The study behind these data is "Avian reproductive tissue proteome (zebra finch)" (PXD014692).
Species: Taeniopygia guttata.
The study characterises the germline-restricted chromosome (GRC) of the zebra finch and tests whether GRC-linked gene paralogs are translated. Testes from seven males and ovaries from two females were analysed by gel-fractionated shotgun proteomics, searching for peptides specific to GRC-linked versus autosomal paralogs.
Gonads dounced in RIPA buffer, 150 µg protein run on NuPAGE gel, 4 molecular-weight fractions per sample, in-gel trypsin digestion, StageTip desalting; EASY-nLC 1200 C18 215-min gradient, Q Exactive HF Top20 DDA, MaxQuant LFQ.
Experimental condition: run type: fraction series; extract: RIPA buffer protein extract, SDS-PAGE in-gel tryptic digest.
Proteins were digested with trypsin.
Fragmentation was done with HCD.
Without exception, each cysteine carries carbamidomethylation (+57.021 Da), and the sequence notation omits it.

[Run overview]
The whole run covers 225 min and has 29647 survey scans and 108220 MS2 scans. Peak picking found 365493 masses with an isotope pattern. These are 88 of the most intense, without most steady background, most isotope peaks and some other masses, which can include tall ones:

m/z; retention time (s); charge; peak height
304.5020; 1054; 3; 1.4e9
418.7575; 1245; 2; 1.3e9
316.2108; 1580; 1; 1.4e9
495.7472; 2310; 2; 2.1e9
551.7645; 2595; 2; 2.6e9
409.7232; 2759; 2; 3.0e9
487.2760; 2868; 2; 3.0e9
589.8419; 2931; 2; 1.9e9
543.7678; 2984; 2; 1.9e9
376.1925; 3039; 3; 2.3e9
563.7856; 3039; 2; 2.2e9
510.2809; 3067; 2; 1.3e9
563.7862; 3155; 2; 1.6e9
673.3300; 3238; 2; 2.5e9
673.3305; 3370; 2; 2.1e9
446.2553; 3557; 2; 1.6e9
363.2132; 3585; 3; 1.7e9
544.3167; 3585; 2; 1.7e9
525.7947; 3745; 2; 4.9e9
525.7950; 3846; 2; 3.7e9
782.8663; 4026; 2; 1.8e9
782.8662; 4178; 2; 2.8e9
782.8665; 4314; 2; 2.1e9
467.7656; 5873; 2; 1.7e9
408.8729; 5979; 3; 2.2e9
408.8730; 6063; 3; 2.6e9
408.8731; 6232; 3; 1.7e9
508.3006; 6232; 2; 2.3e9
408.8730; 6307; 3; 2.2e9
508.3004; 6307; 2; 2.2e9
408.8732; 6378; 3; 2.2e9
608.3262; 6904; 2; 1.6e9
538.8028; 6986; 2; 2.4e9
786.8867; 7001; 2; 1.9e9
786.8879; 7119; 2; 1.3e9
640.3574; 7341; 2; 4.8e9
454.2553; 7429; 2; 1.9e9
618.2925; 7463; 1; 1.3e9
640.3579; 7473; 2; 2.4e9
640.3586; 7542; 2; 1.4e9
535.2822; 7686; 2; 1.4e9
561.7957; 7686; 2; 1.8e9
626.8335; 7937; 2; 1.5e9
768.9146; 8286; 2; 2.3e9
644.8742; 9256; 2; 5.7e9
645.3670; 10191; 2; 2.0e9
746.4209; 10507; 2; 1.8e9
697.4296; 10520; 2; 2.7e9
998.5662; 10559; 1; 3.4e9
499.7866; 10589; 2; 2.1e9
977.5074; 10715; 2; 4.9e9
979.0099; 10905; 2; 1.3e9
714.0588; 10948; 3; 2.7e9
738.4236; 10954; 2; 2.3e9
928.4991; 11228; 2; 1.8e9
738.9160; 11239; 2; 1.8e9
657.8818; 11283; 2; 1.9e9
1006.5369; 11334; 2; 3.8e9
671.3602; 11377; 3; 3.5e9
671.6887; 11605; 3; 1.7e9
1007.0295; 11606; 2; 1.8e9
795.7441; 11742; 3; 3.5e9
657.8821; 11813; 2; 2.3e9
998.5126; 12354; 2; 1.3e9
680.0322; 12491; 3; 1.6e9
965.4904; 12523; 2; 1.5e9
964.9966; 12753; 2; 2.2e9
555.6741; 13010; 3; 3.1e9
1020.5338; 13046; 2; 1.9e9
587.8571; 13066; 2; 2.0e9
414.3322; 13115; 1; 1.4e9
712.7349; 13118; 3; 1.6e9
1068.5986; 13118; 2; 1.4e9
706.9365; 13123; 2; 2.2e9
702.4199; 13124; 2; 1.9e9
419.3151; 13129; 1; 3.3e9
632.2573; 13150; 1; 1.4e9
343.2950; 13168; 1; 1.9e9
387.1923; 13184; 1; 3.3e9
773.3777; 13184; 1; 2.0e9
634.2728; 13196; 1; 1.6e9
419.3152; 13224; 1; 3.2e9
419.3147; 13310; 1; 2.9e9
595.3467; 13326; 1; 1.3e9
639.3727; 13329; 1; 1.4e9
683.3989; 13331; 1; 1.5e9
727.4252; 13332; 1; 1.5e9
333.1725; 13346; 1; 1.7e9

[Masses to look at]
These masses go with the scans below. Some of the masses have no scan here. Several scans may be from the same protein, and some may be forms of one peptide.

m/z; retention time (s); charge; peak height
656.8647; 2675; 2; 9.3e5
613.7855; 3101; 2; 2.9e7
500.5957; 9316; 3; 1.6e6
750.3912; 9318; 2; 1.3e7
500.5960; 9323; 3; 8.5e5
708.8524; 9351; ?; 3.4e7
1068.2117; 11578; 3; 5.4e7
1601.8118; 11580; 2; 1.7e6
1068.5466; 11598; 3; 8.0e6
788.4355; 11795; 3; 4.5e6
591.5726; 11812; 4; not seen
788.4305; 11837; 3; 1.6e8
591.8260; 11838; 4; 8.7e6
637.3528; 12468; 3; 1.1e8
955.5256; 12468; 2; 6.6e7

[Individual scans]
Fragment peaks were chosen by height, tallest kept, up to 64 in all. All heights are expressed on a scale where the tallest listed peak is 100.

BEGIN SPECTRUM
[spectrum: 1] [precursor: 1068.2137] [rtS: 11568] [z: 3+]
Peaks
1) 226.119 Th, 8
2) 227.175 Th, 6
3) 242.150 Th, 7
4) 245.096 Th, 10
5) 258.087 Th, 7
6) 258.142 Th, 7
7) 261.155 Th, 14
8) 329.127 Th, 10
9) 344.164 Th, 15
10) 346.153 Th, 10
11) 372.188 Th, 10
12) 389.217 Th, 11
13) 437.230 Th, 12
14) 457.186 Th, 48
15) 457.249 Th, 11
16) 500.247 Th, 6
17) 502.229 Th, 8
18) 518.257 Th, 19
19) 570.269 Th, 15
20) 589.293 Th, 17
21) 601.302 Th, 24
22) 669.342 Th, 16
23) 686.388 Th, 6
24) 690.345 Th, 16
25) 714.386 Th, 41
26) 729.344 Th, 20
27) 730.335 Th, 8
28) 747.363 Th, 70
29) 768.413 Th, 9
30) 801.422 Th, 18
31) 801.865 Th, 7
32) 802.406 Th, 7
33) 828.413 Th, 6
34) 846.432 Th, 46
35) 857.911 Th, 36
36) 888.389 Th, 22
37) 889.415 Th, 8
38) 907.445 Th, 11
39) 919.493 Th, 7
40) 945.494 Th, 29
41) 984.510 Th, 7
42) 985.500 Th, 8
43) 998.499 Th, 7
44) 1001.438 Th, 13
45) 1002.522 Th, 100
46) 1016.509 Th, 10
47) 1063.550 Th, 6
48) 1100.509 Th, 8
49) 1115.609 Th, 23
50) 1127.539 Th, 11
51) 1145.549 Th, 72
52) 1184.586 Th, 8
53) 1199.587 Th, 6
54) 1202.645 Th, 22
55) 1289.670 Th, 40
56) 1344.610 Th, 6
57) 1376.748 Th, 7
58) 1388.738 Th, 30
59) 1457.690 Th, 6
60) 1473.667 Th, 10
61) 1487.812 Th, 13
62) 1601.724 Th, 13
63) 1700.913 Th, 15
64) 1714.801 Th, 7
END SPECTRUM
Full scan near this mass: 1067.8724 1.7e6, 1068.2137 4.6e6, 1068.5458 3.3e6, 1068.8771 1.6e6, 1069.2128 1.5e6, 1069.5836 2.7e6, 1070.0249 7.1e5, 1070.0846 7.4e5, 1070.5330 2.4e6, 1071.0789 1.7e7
Assigned peaks:
261.16  y2 +NK
389.22  y3 +Q
518.26  y4 +E
589.29  y5 +A
690.35  y6 +T
747.36  y7 +G
846.43  y8 +V
945.49  y9 +V
1002.52  y10 +G
1115.61  y11 +I
1202.65  y12 +S
1289.67  y13 +S
1388.74  y14 +V
1487.81  y15 +V
258.14  b3 +SGL
502.23  b5 +PM[+15.9949]
601.30  b6 +V
714.39  b7 +L
801.42  b8 +S
1016.51  b11 +GSA
1145.55  b12 +E
1473.67  b15 +PCA
1601.72  b16 +Q
1714.80  b17 +L
372.19  y3-17
500.25  y4-18
729.34  y7-18
730.34  y7-17
828.41  y8-18
984.51  y10-18
985.50  y10-17
998.50  b11-18
1127.54  b12-18
686.39  a7
242.15  internal QL
245.10  internal PM[+15.9949]
329.13  internal PCA
344.16  internal PM[+15.9949]V
457.19  internal PCAQ
457.25  internal LPM[+15.9949]V
570.27  internal PCAQL
669.34  internal PCAQLV
Peptide matches:
1) SGLPM[+15.9949]VLSGSAEPCAQLVVSSIGVVGTAEQNK via the M+1 peak (confidence 0.95)
Source protein: D-dopachrome decarboxylase (B5G0R8)

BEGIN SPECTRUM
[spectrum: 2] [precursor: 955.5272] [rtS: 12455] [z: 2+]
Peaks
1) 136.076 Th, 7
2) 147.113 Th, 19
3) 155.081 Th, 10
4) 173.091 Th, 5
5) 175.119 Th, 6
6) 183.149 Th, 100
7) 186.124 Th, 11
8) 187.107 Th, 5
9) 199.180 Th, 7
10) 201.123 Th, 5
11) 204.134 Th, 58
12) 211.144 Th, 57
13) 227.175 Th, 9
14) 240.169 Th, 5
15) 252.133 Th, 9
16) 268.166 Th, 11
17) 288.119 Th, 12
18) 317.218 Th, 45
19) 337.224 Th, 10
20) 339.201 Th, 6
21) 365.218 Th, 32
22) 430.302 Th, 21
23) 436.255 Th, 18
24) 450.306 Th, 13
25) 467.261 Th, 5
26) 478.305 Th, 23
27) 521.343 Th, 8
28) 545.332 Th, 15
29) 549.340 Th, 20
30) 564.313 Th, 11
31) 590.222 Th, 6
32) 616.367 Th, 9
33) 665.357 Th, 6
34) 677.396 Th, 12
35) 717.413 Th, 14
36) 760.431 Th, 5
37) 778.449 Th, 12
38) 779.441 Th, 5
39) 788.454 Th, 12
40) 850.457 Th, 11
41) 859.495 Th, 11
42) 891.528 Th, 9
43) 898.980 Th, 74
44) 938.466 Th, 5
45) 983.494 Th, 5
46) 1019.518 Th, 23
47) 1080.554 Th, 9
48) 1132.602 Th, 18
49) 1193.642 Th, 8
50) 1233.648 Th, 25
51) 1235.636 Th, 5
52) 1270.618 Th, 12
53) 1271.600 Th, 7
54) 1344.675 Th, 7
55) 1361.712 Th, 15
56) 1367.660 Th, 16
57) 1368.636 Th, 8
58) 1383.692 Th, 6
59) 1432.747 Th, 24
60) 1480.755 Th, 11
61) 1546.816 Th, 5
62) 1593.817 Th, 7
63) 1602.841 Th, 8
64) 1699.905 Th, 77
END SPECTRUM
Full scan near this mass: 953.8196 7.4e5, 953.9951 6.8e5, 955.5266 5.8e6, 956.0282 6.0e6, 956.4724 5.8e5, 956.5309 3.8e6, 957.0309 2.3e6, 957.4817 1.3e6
Assigned peaks:
147.11  y1 +K
204.13  y2 +G
317.22  y3 +L
430.30  y4 +I
545.33  y5 +D
616.37  y6 +A
717.41  y7 +T
788.45  y8 +A
859.50  y9 +A
1019.52  y10 +C
1132.60  y11 +L
1233.65  y12 +T
1361.71  y13 +Q
1432.75  y14 +A
1602.84  y16 +GL
1699.91  y17 +P
850.46  y17^2+
898.98  y18^2+ +P
211.14  b2 +LP
365.22  b4 +PG
478.31  b5 +L
549.34  b6 +A
677.40  b7 +Q
778.45  b8 +T
891.53  b9 +L
1193.64  b12 +CAA
1480.76  b15 +TAD
1593.82  b16 +I
186.12  y2-18
187.11  y2-17
1344.68  y13-17
760.43  b8-18
183.15  a2
337.22  a4
450.31  a5
521.34  a6
155.08  internal PG
173.09  internal AT
199.18  internal IL-28
227.18  internal IL
252.13  internal PPG
268.17  internal PGL
288.12  internal TAD
339.20  internal PGLA
436.26  internal PPGLA
467.26  internal PGLAQ
564.31  internal PPGLAQ
Peptide matches:
1) LPPGLAQTLCAATADILGK (confidence 0.99)
Source protein: D-dopachrome decarboxylase (B5G0R8)

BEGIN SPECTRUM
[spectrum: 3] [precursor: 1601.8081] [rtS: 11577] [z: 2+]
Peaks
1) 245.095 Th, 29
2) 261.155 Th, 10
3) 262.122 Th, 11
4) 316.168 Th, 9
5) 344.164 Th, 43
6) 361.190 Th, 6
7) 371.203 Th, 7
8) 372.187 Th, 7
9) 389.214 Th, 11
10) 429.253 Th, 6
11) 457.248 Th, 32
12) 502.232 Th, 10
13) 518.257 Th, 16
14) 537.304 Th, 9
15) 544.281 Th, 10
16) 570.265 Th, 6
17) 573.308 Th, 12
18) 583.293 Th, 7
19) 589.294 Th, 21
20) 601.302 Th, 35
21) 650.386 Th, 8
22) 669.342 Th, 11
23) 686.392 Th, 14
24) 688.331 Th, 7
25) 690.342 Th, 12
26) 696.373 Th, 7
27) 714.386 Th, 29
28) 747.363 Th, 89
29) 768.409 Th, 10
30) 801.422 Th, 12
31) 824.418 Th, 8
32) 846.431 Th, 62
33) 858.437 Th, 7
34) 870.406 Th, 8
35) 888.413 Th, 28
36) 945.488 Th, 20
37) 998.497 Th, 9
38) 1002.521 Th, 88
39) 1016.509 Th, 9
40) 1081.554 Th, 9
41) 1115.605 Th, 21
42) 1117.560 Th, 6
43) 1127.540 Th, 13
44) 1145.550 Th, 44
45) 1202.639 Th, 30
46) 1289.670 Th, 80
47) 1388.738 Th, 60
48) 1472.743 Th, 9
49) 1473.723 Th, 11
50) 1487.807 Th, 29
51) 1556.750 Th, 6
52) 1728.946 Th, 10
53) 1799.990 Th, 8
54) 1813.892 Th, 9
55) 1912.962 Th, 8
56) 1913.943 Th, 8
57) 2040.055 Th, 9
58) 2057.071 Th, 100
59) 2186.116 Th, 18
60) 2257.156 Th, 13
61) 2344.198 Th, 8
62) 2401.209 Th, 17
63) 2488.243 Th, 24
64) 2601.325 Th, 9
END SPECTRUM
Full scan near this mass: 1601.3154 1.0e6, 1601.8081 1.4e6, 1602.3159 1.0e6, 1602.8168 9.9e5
Assigned peaks:
261.16  y2 +NK
389.21  y3 +Q
518.26  y4 +E
589.29  y5 +A
690.34  y6 +T
747.36  y7 +G
846.43  y8 +V
1002.52  y10 +GV
1115.61  y11 +I
1202.64  y12 +S
1289.67  y13 +S
1388.74  y14 +V
1487.81  y15 +V
1728.95  y17 +QL
1799.99  y18 +A
2057.07  y20 +PC
2186.12  y21 +E
2344.20  y23 +SA
2401.21  y24 +G
2488.24  y25 +S
2601.33  y26 +L
1472.74  y29^2+ +PM[+15.9949]V
502.23  b5
601.30  b6 +V
714.39  b7 +L
801.42  b8 +S
858.44  b9 +G
1016.51  b11 +SA
1145.55  b12 +E
1813.89  b18
1912.96  b19 +V
371.20  y3-18
372.19  y3-17
2040.06  y20-17
537.30  b6-64
583.29  b6-18
650.39  b7-64
696.37  b7-18
998.50  b11-18
1081.55  b12-64
1127.54  b12-18
573.31  a6
686.39  a7
1117.56  a12
245.10  internal PM[+15.9949]
344.16  internal PM[+15.9949]V
457.25  internal LPM[+15.9949]V
544.28  internal PM[+15.9949]VLS
669.34  internal PCAQLV
Peptide matches:
1) SGLPM[+15.9949]VLSGSAEPCAQLVVSSIGVVGTAEQNK via the M+1 peak (confidence 0.95)
Source protein: D-dopachrome decarboxylase (B5G0R8)

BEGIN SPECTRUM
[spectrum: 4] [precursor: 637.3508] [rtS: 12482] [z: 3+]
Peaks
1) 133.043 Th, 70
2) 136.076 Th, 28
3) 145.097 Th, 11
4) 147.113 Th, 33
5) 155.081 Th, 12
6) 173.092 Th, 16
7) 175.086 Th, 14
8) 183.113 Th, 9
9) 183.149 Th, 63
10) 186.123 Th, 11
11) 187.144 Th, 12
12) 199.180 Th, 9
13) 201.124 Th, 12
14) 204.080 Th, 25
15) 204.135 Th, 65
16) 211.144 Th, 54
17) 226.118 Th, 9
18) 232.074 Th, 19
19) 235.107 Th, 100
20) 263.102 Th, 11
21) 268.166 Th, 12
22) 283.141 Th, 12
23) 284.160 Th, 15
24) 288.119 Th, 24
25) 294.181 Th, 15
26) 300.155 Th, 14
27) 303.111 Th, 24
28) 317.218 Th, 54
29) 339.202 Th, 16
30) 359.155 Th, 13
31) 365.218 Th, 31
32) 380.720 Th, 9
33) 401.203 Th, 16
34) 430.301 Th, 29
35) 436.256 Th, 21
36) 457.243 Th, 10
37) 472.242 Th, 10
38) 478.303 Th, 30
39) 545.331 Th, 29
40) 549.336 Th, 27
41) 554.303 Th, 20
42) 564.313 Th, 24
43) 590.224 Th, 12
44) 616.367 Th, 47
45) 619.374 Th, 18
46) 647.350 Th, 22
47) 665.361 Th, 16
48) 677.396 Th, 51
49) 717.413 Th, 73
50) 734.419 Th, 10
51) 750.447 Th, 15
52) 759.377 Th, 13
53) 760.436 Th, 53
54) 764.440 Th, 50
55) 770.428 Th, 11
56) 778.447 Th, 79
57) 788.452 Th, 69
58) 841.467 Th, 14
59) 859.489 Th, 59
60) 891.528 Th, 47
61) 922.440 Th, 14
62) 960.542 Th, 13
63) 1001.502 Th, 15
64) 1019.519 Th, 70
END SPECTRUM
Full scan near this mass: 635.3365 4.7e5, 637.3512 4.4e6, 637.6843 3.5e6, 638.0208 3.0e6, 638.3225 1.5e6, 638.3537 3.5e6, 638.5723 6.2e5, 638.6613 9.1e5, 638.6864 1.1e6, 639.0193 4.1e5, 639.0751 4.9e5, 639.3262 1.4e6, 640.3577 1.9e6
Same neutral mass as scan 2, in a different charge state and at about the same time. Shared peaks include that scan's y3, y4, y5, y6, y7, y8, y9 and y10.
Assigned peaks:
147.11  y1 +K
204.14  y2 +G
317.22  y3 +L
430.30  y4 +I
545.33  y5 +D
616.37  y6 +A
717.41  y7 +T
788.45  y8 +A
859.49  y9 +A
1019.52  y10 +C
211.14  b2 +LP
365.22  b4 +PG
478.30  b5 +L
549.34  b6 +A
677.40  b7 +Q
778.45  b8 +T
891.53  b9 +L
186.12  y2-18
1001.50  y10-18
760.44  b8-18
183.15  a2
750.45  a8
145.10  internal AT-28
155.08  internal PG
173.09  internal AT
204.08  internal CA-28
232.07  internal CA
268.17  internal PGL
288.12  internal TAD
300.16  internal ADI
303.11  internal CAA
339.20  internal PGLA
359.16  internal ATAD
401.20  internal TADI
436.26  internal PPGLA
564.31  internal PPGLAQ
133.04  immonium C(cam)
Peptide matches:
1) LPPGLAQTLCAATADILGK (confidence 0.99)
Source protein: D-dopachrome decarboxylase (B5G0R8)

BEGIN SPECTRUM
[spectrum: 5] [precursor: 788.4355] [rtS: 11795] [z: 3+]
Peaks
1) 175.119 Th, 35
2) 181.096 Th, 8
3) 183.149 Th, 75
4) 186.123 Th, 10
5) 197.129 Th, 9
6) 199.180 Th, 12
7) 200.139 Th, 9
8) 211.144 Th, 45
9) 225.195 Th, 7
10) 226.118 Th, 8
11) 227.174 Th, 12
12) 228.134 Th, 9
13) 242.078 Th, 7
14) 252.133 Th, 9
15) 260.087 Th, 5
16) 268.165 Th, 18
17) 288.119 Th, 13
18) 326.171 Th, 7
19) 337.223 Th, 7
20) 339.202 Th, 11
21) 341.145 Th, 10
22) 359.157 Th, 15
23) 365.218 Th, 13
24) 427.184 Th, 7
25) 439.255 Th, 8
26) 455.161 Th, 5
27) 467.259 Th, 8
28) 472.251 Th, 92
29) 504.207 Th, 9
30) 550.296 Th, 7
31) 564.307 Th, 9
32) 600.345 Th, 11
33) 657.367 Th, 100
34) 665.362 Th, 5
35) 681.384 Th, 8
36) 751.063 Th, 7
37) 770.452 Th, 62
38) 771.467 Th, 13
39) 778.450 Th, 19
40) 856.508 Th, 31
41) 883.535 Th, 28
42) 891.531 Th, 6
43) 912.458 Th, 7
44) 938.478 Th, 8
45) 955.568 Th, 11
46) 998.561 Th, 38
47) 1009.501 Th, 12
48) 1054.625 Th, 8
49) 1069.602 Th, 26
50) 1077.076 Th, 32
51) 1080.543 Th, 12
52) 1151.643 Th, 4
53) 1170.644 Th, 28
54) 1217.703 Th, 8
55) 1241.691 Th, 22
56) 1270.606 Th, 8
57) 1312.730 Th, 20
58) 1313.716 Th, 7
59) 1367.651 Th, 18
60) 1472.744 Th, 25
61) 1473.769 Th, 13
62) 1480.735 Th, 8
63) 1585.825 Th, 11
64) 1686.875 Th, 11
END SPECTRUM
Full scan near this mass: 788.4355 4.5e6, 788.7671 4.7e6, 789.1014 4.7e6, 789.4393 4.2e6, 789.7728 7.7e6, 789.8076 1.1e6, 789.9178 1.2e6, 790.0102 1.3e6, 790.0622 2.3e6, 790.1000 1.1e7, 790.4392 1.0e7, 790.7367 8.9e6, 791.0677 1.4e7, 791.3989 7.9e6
Relative to scan 2, this peptide measures about 453.24 Da heavier. Shared peaks include scan 2's b2, b4, b8, b9 and b15. Shifted by that mass: that scan's y1 to 600.35 (y5 here), y2 to 657.37 (y6 here), y3 to 770.45 (y7 here), y4 to 883.54 (y8 here), y5 to 998.56 (y9 here).
Assigned peaks:
175.12  y1 +R
472.25  y4 +PAE
600.35  y5 +K
657.37  y6 +G
770.45  y7 +L
883.54  y8 +I
998.56  y9 +D
1069.60  y10 +A
1170.64  y11 +T
1241.69  y12 +A
1312.73  y13 +A
1472.74  y14 +C
1585.83  y15 +L
1686.88  y16 +T
1077.08  y21^2+
211.14  b2 +LP
365.22  b4 +PG
778.45  b8
891.53  b9 +L
1480.74  b15
183.15  a2
337.22  a4
186.12  internal GK
199.18  internal IL-28
227.17  internal IL
252.13  internal PPG
268.17  internal PGL
288.12  internal TAD
339.20  internal PGLA
359.16  internal ATAD
467.26  internal PGLAQ
Peptide matches:
1) LPPGLAQTLCAATADILGKPAER (confidence 0.90)
Source protein: D-dopachrome decarboxylase (B5G0R8)

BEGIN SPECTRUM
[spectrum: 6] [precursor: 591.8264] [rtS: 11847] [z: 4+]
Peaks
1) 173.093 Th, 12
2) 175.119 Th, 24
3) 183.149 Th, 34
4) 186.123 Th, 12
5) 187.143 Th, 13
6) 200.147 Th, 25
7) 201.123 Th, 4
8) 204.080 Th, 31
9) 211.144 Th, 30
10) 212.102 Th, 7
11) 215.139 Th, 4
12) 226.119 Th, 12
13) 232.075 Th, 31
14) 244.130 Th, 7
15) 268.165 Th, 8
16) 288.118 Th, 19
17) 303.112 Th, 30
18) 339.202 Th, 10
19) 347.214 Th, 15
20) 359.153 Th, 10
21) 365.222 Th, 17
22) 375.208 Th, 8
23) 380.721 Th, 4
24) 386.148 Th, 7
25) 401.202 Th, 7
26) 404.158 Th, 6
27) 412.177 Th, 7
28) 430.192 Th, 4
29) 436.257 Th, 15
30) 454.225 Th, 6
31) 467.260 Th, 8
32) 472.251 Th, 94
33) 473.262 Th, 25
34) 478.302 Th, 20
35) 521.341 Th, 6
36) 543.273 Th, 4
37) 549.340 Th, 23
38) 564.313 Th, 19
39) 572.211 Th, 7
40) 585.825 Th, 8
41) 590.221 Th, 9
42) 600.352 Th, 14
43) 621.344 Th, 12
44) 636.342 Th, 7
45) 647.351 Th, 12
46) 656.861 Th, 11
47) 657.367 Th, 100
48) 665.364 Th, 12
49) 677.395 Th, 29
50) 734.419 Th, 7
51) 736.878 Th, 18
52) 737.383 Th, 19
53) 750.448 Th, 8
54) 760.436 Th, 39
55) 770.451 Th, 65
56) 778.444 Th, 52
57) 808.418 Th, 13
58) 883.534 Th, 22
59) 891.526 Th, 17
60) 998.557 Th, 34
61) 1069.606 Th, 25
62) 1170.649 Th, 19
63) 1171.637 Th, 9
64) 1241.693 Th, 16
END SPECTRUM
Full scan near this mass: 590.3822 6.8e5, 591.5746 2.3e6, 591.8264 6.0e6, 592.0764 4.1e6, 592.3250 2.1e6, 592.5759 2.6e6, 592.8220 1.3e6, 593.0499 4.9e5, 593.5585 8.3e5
Assigned peaks:
175.12  y1 +R
472.25  y4 +PAE
600.35  y5 +K
657.37  y6 +G
770.45  y7 +L
883.53  y8 +I
998.56  y9 +D
1069.61  y10 +A
1170.65  y11 +T
585.83  y11^2+
1241.69  y12 +A
621.34  y12^2+
656.86  y13^2+ +A
736.88  y14^2+ +C
211.14  b2 +LP
365.22  b4 +PG
478.30  b5 +L
549.34  b6 +A
677.40  b7 +Q
778.44  b8 +T
891.53  b9 +L
347.21  b4-18
760.44  b8-18
183.15  a2
521.34  a6
750.45  a8
173.09  internal AT
186.12  internal GK
187.14  internal TL-28
204.08  internal CA-28
215.14  internal TL
226.12  internal AAT-18
232.08  internal CA
244.13  internal AAT
268.17  internal PGL
288.12  internal TAD
303.11  internal CAA
339.20  internal PGLA
359.15  internal ATAD
401.20  internal TADI
404.16  internal CAAT
436.26  internal PPGLA
467.26  internal PGLAQ
564.31  internal PPGLAQ
737.38  y14^2+ M+1
Peptide matches:
1) LPPGLAQTLCAATADILGKPAER via the M+1 peak (confidence 0.98)
Source protein: D-dopachrome decarboxylase (B5G0R8)

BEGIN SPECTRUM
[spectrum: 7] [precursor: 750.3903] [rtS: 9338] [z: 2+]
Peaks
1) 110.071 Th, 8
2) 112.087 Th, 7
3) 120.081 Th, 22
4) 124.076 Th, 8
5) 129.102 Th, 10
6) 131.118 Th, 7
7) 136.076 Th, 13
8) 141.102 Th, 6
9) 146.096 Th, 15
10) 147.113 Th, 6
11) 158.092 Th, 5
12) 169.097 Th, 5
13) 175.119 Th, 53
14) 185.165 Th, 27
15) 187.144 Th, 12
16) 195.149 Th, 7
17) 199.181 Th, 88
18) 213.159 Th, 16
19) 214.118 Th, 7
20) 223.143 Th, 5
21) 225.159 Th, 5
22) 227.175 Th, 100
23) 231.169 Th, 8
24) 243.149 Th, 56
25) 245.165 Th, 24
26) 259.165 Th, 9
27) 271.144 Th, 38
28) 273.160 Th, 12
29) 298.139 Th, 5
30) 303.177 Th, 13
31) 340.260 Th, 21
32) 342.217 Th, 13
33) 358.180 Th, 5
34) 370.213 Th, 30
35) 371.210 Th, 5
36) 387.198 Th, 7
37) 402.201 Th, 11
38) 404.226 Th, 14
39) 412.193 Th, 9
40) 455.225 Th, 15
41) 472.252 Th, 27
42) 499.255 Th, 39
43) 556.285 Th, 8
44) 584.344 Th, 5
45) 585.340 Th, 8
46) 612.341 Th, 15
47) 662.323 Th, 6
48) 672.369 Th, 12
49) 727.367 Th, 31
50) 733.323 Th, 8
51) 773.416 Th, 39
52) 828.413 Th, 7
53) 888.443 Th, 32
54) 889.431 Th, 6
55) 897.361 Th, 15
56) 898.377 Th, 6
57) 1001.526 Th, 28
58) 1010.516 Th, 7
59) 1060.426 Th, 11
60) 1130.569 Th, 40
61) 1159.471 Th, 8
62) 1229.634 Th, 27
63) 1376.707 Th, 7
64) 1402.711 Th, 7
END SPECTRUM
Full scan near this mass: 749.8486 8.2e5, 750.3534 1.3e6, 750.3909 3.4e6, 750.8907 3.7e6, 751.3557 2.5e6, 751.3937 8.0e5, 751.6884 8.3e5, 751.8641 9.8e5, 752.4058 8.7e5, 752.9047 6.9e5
Assigned peaks:
175.12  y1 +R
472.25  y4 +PAE
585.34  y5 +L
672.37  y6 +S
773.42  y7 +T
888.44  y8 +D
1001.53  y9 +L
1130.57  y10 +E
1229.63  y11 +V
1376.71  y12 +F
124.08  b1 +[+26.0157]-P
271.14  b2 +F
370.21  b3 +V
499.26  b4 +E
612.34  b5 +L
727.37  b6 +D
828.41  b7 +T
158.09  y1-17
455.23  y4-17
1010.52  b9-18
243.15  a2
342.22  a3
584.34  a5
141.10  internal PA-28
169.10  internal PA
298.14  internal PAE
112.09  immonium R-17
120.08  immonium F
Peptide matches:
1) [+26.0157]-PFVELDTSLPAER (confidence 0.85)
Source protein: D-dopachrome decarboxylase (B5G0R8)

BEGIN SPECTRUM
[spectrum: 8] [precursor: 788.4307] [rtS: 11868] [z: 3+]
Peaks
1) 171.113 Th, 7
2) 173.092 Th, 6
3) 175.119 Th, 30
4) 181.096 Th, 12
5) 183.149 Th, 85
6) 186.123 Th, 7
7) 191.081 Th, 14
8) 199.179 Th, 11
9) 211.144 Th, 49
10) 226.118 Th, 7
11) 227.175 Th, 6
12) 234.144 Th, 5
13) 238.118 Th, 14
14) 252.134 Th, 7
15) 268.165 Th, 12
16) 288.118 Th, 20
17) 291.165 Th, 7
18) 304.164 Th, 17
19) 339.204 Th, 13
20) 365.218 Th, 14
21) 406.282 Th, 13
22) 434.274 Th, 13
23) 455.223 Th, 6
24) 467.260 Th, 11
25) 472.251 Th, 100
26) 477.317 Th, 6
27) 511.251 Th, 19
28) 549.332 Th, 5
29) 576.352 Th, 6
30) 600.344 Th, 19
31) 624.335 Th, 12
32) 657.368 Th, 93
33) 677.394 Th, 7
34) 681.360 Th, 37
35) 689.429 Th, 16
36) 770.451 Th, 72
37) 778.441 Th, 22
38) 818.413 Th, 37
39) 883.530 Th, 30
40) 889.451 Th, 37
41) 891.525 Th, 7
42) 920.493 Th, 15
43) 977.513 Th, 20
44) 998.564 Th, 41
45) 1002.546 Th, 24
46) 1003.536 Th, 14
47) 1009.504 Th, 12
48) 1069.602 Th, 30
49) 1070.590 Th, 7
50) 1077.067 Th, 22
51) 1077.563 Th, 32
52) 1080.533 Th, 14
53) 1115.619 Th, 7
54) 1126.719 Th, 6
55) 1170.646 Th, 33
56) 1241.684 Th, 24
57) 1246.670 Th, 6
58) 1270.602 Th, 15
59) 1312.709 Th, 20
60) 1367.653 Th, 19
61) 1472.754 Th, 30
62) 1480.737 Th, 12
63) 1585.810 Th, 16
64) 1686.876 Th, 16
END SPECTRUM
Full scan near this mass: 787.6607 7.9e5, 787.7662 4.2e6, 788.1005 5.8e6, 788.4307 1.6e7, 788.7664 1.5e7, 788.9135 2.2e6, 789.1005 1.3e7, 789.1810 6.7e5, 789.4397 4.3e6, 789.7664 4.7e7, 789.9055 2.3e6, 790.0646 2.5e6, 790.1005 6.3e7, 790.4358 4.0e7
The same precursor as scan 5. The peaks in common include scan 5's y10, y11, y12, y13, y14, y15, y16 and y21^2+.
Assigned peaks:
175.12  y1 +R
304.16  y2 +E
472.25  y4 +PA
600.34  y5 +K
657.37  y6 +G
770.45  y7 +L
883.53  y8 +I
998.56  y9 +D
1069.60  y10 +A
1170.65  y11 +T
1241.68  y12 +A
1312.71  y13 +A
1472.75  y14 +C
1585.81  y15 +L
1686.88  y16 +T
1077.07  y21^2+
211.14  b2 +LP
365.22  b4 +PG
549.33  b6 +LA
677.39  b7 +Q
778.44  b8 +T
891.53  b9 +L
1480.74  b15
455.22  y4-17
183.15  a2
171.11  internal GL
173.09  internal AT
186.12  internal GK
199.18  internal IL-28
227.18  internal IL
252.13  internal PPG
268.17  internal PGL
288.12  internal TAD
339.20  internal PGLA
467.26  internal PGLAQ
1077.56  y21^2+ M+1
Peptide matches:
1) LPPGLAQTLCAATADILGKPAER (confidence 0.99)
Source protein: D-dopachrome decarboxylase (B5G0R8)

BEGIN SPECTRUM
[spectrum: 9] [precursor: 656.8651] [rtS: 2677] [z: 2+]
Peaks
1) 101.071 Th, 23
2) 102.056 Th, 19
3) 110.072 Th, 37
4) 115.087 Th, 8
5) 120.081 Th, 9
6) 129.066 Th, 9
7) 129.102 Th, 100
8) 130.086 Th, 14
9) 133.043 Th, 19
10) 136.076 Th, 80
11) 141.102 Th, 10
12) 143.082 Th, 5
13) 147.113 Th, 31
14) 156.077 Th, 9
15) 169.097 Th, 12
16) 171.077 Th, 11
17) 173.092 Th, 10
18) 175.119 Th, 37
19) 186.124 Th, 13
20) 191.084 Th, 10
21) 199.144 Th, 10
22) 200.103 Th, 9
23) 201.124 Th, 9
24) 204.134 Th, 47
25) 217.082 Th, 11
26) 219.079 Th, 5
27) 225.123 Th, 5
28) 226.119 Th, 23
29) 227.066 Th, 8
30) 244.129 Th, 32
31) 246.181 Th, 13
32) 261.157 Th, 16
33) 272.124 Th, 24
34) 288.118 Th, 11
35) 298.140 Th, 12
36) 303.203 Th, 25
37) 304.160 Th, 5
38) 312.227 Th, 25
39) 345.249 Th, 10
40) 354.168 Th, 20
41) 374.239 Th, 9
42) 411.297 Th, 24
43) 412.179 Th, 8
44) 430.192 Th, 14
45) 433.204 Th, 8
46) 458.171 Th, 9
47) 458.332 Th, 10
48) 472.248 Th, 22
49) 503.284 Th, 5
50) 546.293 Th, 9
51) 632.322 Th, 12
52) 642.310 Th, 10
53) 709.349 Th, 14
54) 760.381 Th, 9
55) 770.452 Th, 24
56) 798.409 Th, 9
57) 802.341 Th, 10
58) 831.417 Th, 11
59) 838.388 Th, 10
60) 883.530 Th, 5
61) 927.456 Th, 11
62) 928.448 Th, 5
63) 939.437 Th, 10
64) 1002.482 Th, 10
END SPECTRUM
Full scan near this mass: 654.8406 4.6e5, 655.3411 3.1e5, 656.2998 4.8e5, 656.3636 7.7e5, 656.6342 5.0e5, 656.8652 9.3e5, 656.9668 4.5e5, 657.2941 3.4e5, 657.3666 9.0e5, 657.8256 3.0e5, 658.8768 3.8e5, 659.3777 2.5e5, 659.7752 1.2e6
Against scan 8, the neutral mass is about 1050.55 Da lighter. Recurring here: that scan's y1, y2, y4, y7 and y8. Moved by the same mass: that scan's b15 to 430.19 (b5 here).
Assigned peaks:
175.12  y1 +R
304.16  y2 +E
472.25  y4 +PA
770.45  y7 +LGK
883.53  y8 +I
143.08  b2 +AA
244.13  b3 +T
430.19  b5 +AD
226.12  b3-18
412.18  b5-18
115.09  a2
102.06  immonium E
Peptide matches:
1) AATADILGKPAER (confidence 0.99)
Source protein: D-dopachrome decarboxylase (B5G0R8)

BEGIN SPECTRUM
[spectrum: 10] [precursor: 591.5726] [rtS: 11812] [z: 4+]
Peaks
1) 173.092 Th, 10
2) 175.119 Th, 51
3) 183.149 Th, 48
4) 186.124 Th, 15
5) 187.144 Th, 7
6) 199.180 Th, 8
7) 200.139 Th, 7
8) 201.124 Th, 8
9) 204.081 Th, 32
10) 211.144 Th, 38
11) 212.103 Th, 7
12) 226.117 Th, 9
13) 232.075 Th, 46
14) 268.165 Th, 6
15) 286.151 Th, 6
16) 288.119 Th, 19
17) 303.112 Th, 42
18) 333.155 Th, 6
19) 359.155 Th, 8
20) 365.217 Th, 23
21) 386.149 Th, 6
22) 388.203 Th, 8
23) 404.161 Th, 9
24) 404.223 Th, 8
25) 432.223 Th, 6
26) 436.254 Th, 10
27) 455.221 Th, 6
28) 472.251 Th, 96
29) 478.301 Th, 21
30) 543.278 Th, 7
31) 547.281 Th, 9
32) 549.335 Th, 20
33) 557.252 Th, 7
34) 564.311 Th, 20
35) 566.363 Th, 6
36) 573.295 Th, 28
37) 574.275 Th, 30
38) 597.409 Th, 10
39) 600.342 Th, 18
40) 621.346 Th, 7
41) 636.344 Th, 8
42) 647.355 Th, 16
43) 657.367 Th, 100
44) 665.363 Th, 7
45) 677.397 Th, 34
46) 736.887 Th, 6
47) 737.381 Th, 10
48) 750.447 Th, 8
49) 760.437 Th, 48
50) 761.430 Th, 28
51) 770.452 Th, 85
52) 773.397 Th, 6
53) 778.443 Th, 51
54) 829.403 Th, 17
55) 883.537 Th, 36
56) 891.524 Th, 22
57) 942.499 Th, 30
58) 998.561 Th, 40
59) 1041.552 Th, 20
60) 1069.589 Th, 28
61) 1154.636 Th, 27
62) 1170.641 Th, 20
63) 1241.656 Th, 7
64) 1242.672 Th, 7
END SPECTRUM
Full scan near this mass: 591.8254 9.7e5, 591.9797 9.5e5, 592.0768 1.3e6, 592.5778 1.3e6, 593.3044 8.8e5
Same neutral mass as scan 8, in a different charge state. Shared peaks include scan 8's y4, y5, y6, y7, y8, y9, y10 and y11.
Assigned peaks:
175.12  y1 +R
472.25  y4 +PAE
600.34  y5 +K
657.37  y6 +G
770.45  y7 +L
883.54  y8 +I
998.56  y9 +D
1069.59  y10 +A
1170.64  y11 +T
621.35  y12^2+ +A
736.89  y14^2+ +CA
211.14  b2 +LP
365.22  b4 +PG
478.30  b5 +L
549.34  b6 +A
677.40  b7 +Q
778.44  b8 +T
891.52  b9 +L
286.15  y2-18
455.22  y4-17
760.44  b8-18
183.15  a2
750.45  a8
173.09  internal AT
186.12  internal GK
204.08  internal CA-28
232.08  internal CA
268.17  internal PGL
288.12  internal TAD
303.11  internal CAA
359.16  internal ATAD
404.16  internal CAAT
436.25  internal PPGLA
564.31  internal PPGLAQ
Peptide matches:
1) LPPGLAQTLCAATADILGKPAER (confidence 0.99)
Source protein: D-dopachrome decarboxylase (B5G0R8)

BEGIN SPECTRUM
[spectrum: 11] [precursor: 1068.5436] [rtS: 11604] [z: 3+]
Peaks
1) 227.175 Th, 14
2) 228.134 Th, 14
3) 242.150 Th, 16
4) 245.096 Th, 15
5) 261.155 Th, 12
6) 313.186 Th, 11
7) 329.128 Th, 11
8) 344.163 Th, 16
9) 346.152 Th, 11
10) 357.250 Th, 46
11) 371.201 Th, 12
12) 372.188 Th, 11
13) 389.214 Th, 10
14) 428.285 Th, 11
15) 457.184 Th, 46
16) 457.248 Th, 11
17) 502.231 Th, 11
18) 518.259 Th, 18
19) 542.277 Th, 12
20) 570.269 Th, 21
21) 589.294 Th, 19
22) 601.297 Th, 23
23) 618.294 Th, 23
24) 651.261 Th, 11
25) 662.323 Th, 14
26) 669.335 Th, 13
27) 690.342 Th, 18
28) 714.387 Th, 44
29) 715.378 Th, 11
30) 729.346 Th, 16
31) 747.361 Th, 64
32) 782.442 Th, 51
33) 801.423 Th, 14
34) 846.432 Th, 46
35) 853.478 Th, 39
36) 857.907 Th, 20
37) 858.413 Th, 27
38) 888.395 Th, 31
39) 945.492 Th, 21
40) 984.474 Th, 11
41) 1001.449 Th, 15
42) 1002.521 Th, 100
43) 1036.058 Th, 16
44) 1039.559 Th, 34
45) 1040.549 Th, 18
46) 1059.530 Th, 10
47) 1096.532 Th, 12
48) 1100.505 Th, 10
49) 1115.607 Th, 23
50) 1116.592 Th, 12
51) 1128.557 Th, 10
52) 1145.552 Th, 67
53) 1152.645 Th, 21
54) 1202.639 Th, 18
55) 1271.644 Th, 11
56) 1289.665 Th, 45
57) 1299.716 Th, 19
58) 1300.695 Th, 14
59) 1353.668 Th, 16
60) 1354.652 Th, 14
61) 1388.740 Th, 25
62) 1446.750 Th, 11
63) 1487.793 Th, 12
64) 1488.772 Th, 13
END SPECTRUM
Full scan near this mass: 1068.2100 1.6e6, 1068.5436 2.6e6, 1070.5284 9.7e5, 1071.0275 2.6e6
Assigned peaks:
261.16  y2 +NK
389.21  y3 +Q
518.26  y4 +E
589.29  y5 +A
690.34  y6 +T
747.36  y7 +G
846.43  y8 +V
945.49  y9 +V
1002.52  y10 +G
1115.61  y11 +I
1202.64  y12 +S
1289.67  y13 +S
1388.74  y14 +V
1487.79  y15 +V
502.23  b5
601.30  b6 +V
714.39  b7 +L
801.42  b8 +S
1145.55  b12
371.20  y3-18
372.19  y3-17
729.35  y7-18
1271.64  y13-18
242.15  internal QL
245.10  internal PM[+15.9949]
313.19  internal AQL
329.13  internal PCA
344.16  internal PM[+15.9949]V
457.18  internal PCAQ
457.25  internal LPM[+15.9949]V
570.27  internal PCAQL
669.34  internal PCAQLV
Peptide matches:
1) SGLPM[+15.9949]VLSGSAEPCAQLVVSSIGVVGTAEQNK via the M+2 peak (confidence 0.95)
Source protein: D-dopachrome decarboxylase (B5G0R8)

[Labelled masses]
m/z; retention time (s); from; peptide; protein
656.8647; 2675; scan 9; AATADILGKPAER; D-dopachrome decarboxylase (B5G0R8)
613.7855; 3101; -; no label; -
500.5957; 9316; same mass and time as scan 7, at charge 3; [+26.0157]-PFVELDTSLPAER; D-dopachrome decarboxylase (B5G0R8)
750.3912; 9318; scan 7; [+26.0157]-PFVELDTSLPAER; D-dopachrome decarboxylase (B5G0R8)
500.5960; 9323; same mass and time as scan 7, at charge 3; [+26.0157]-PFVELDTSLPAER; D-dopachrome decarboxylase (B5G0R8)
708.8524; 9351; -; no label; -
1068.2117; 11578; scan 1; SGLPM[+15.9949]VLSGSAEPCAQLVVSSIGVVGTAEQNK via the M+1 peak; D-dopachrome decarboxylase (B5G0R8)
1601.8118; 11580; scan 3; SGLPM[+15.9949]VLSGSAEPCAQLVVSSIGVVGTAEQNK via the M+1 peak; D-dopachrome decarboxylase (B5G0R8)
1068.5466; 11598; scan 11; SGLPM[+15.9949]VLSGSAEPCAQLVVSSIGVVGTAEQNK via the M+2 peak; D-dopachrome decarboxylase (B5G0R8)
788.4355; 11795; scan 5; LPPGLAQTLCAATADILGKPAER; D-dopachrome decarboxylase (B5G0R8)
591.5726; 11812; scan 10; LPPGLAQTLCAATADILGKPAER; D-dopachrome decarboxylase (B5G0R8)
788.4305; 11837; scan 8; LPPGLAQTLCAATADILGKPAER; D-dopachrome decarboxylase (B5G0R8)
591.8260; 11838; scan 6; LPPGLAQTLCAATADILGKPAER via the M+1 peak; D-dopachrome decarboxylase (B5G0R8)
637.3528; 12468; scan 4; LPPGLAQTLCAATADILGK; D-dopachrome decarboxylase (B5G0R8)
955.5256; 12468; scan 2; LPPGLAQTLCAATADILGK; D-dopachrome decarboxylase (B5G0R8)

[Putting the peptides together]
- Scans 1, 2, 3, 4, 5, 6, 7, 8, 9, 10 and 11: 5 peptides of D-dopachrome decarboxylase (B5G0R8). These scans cover residues 2-37 and 44-75 of its 118 residues.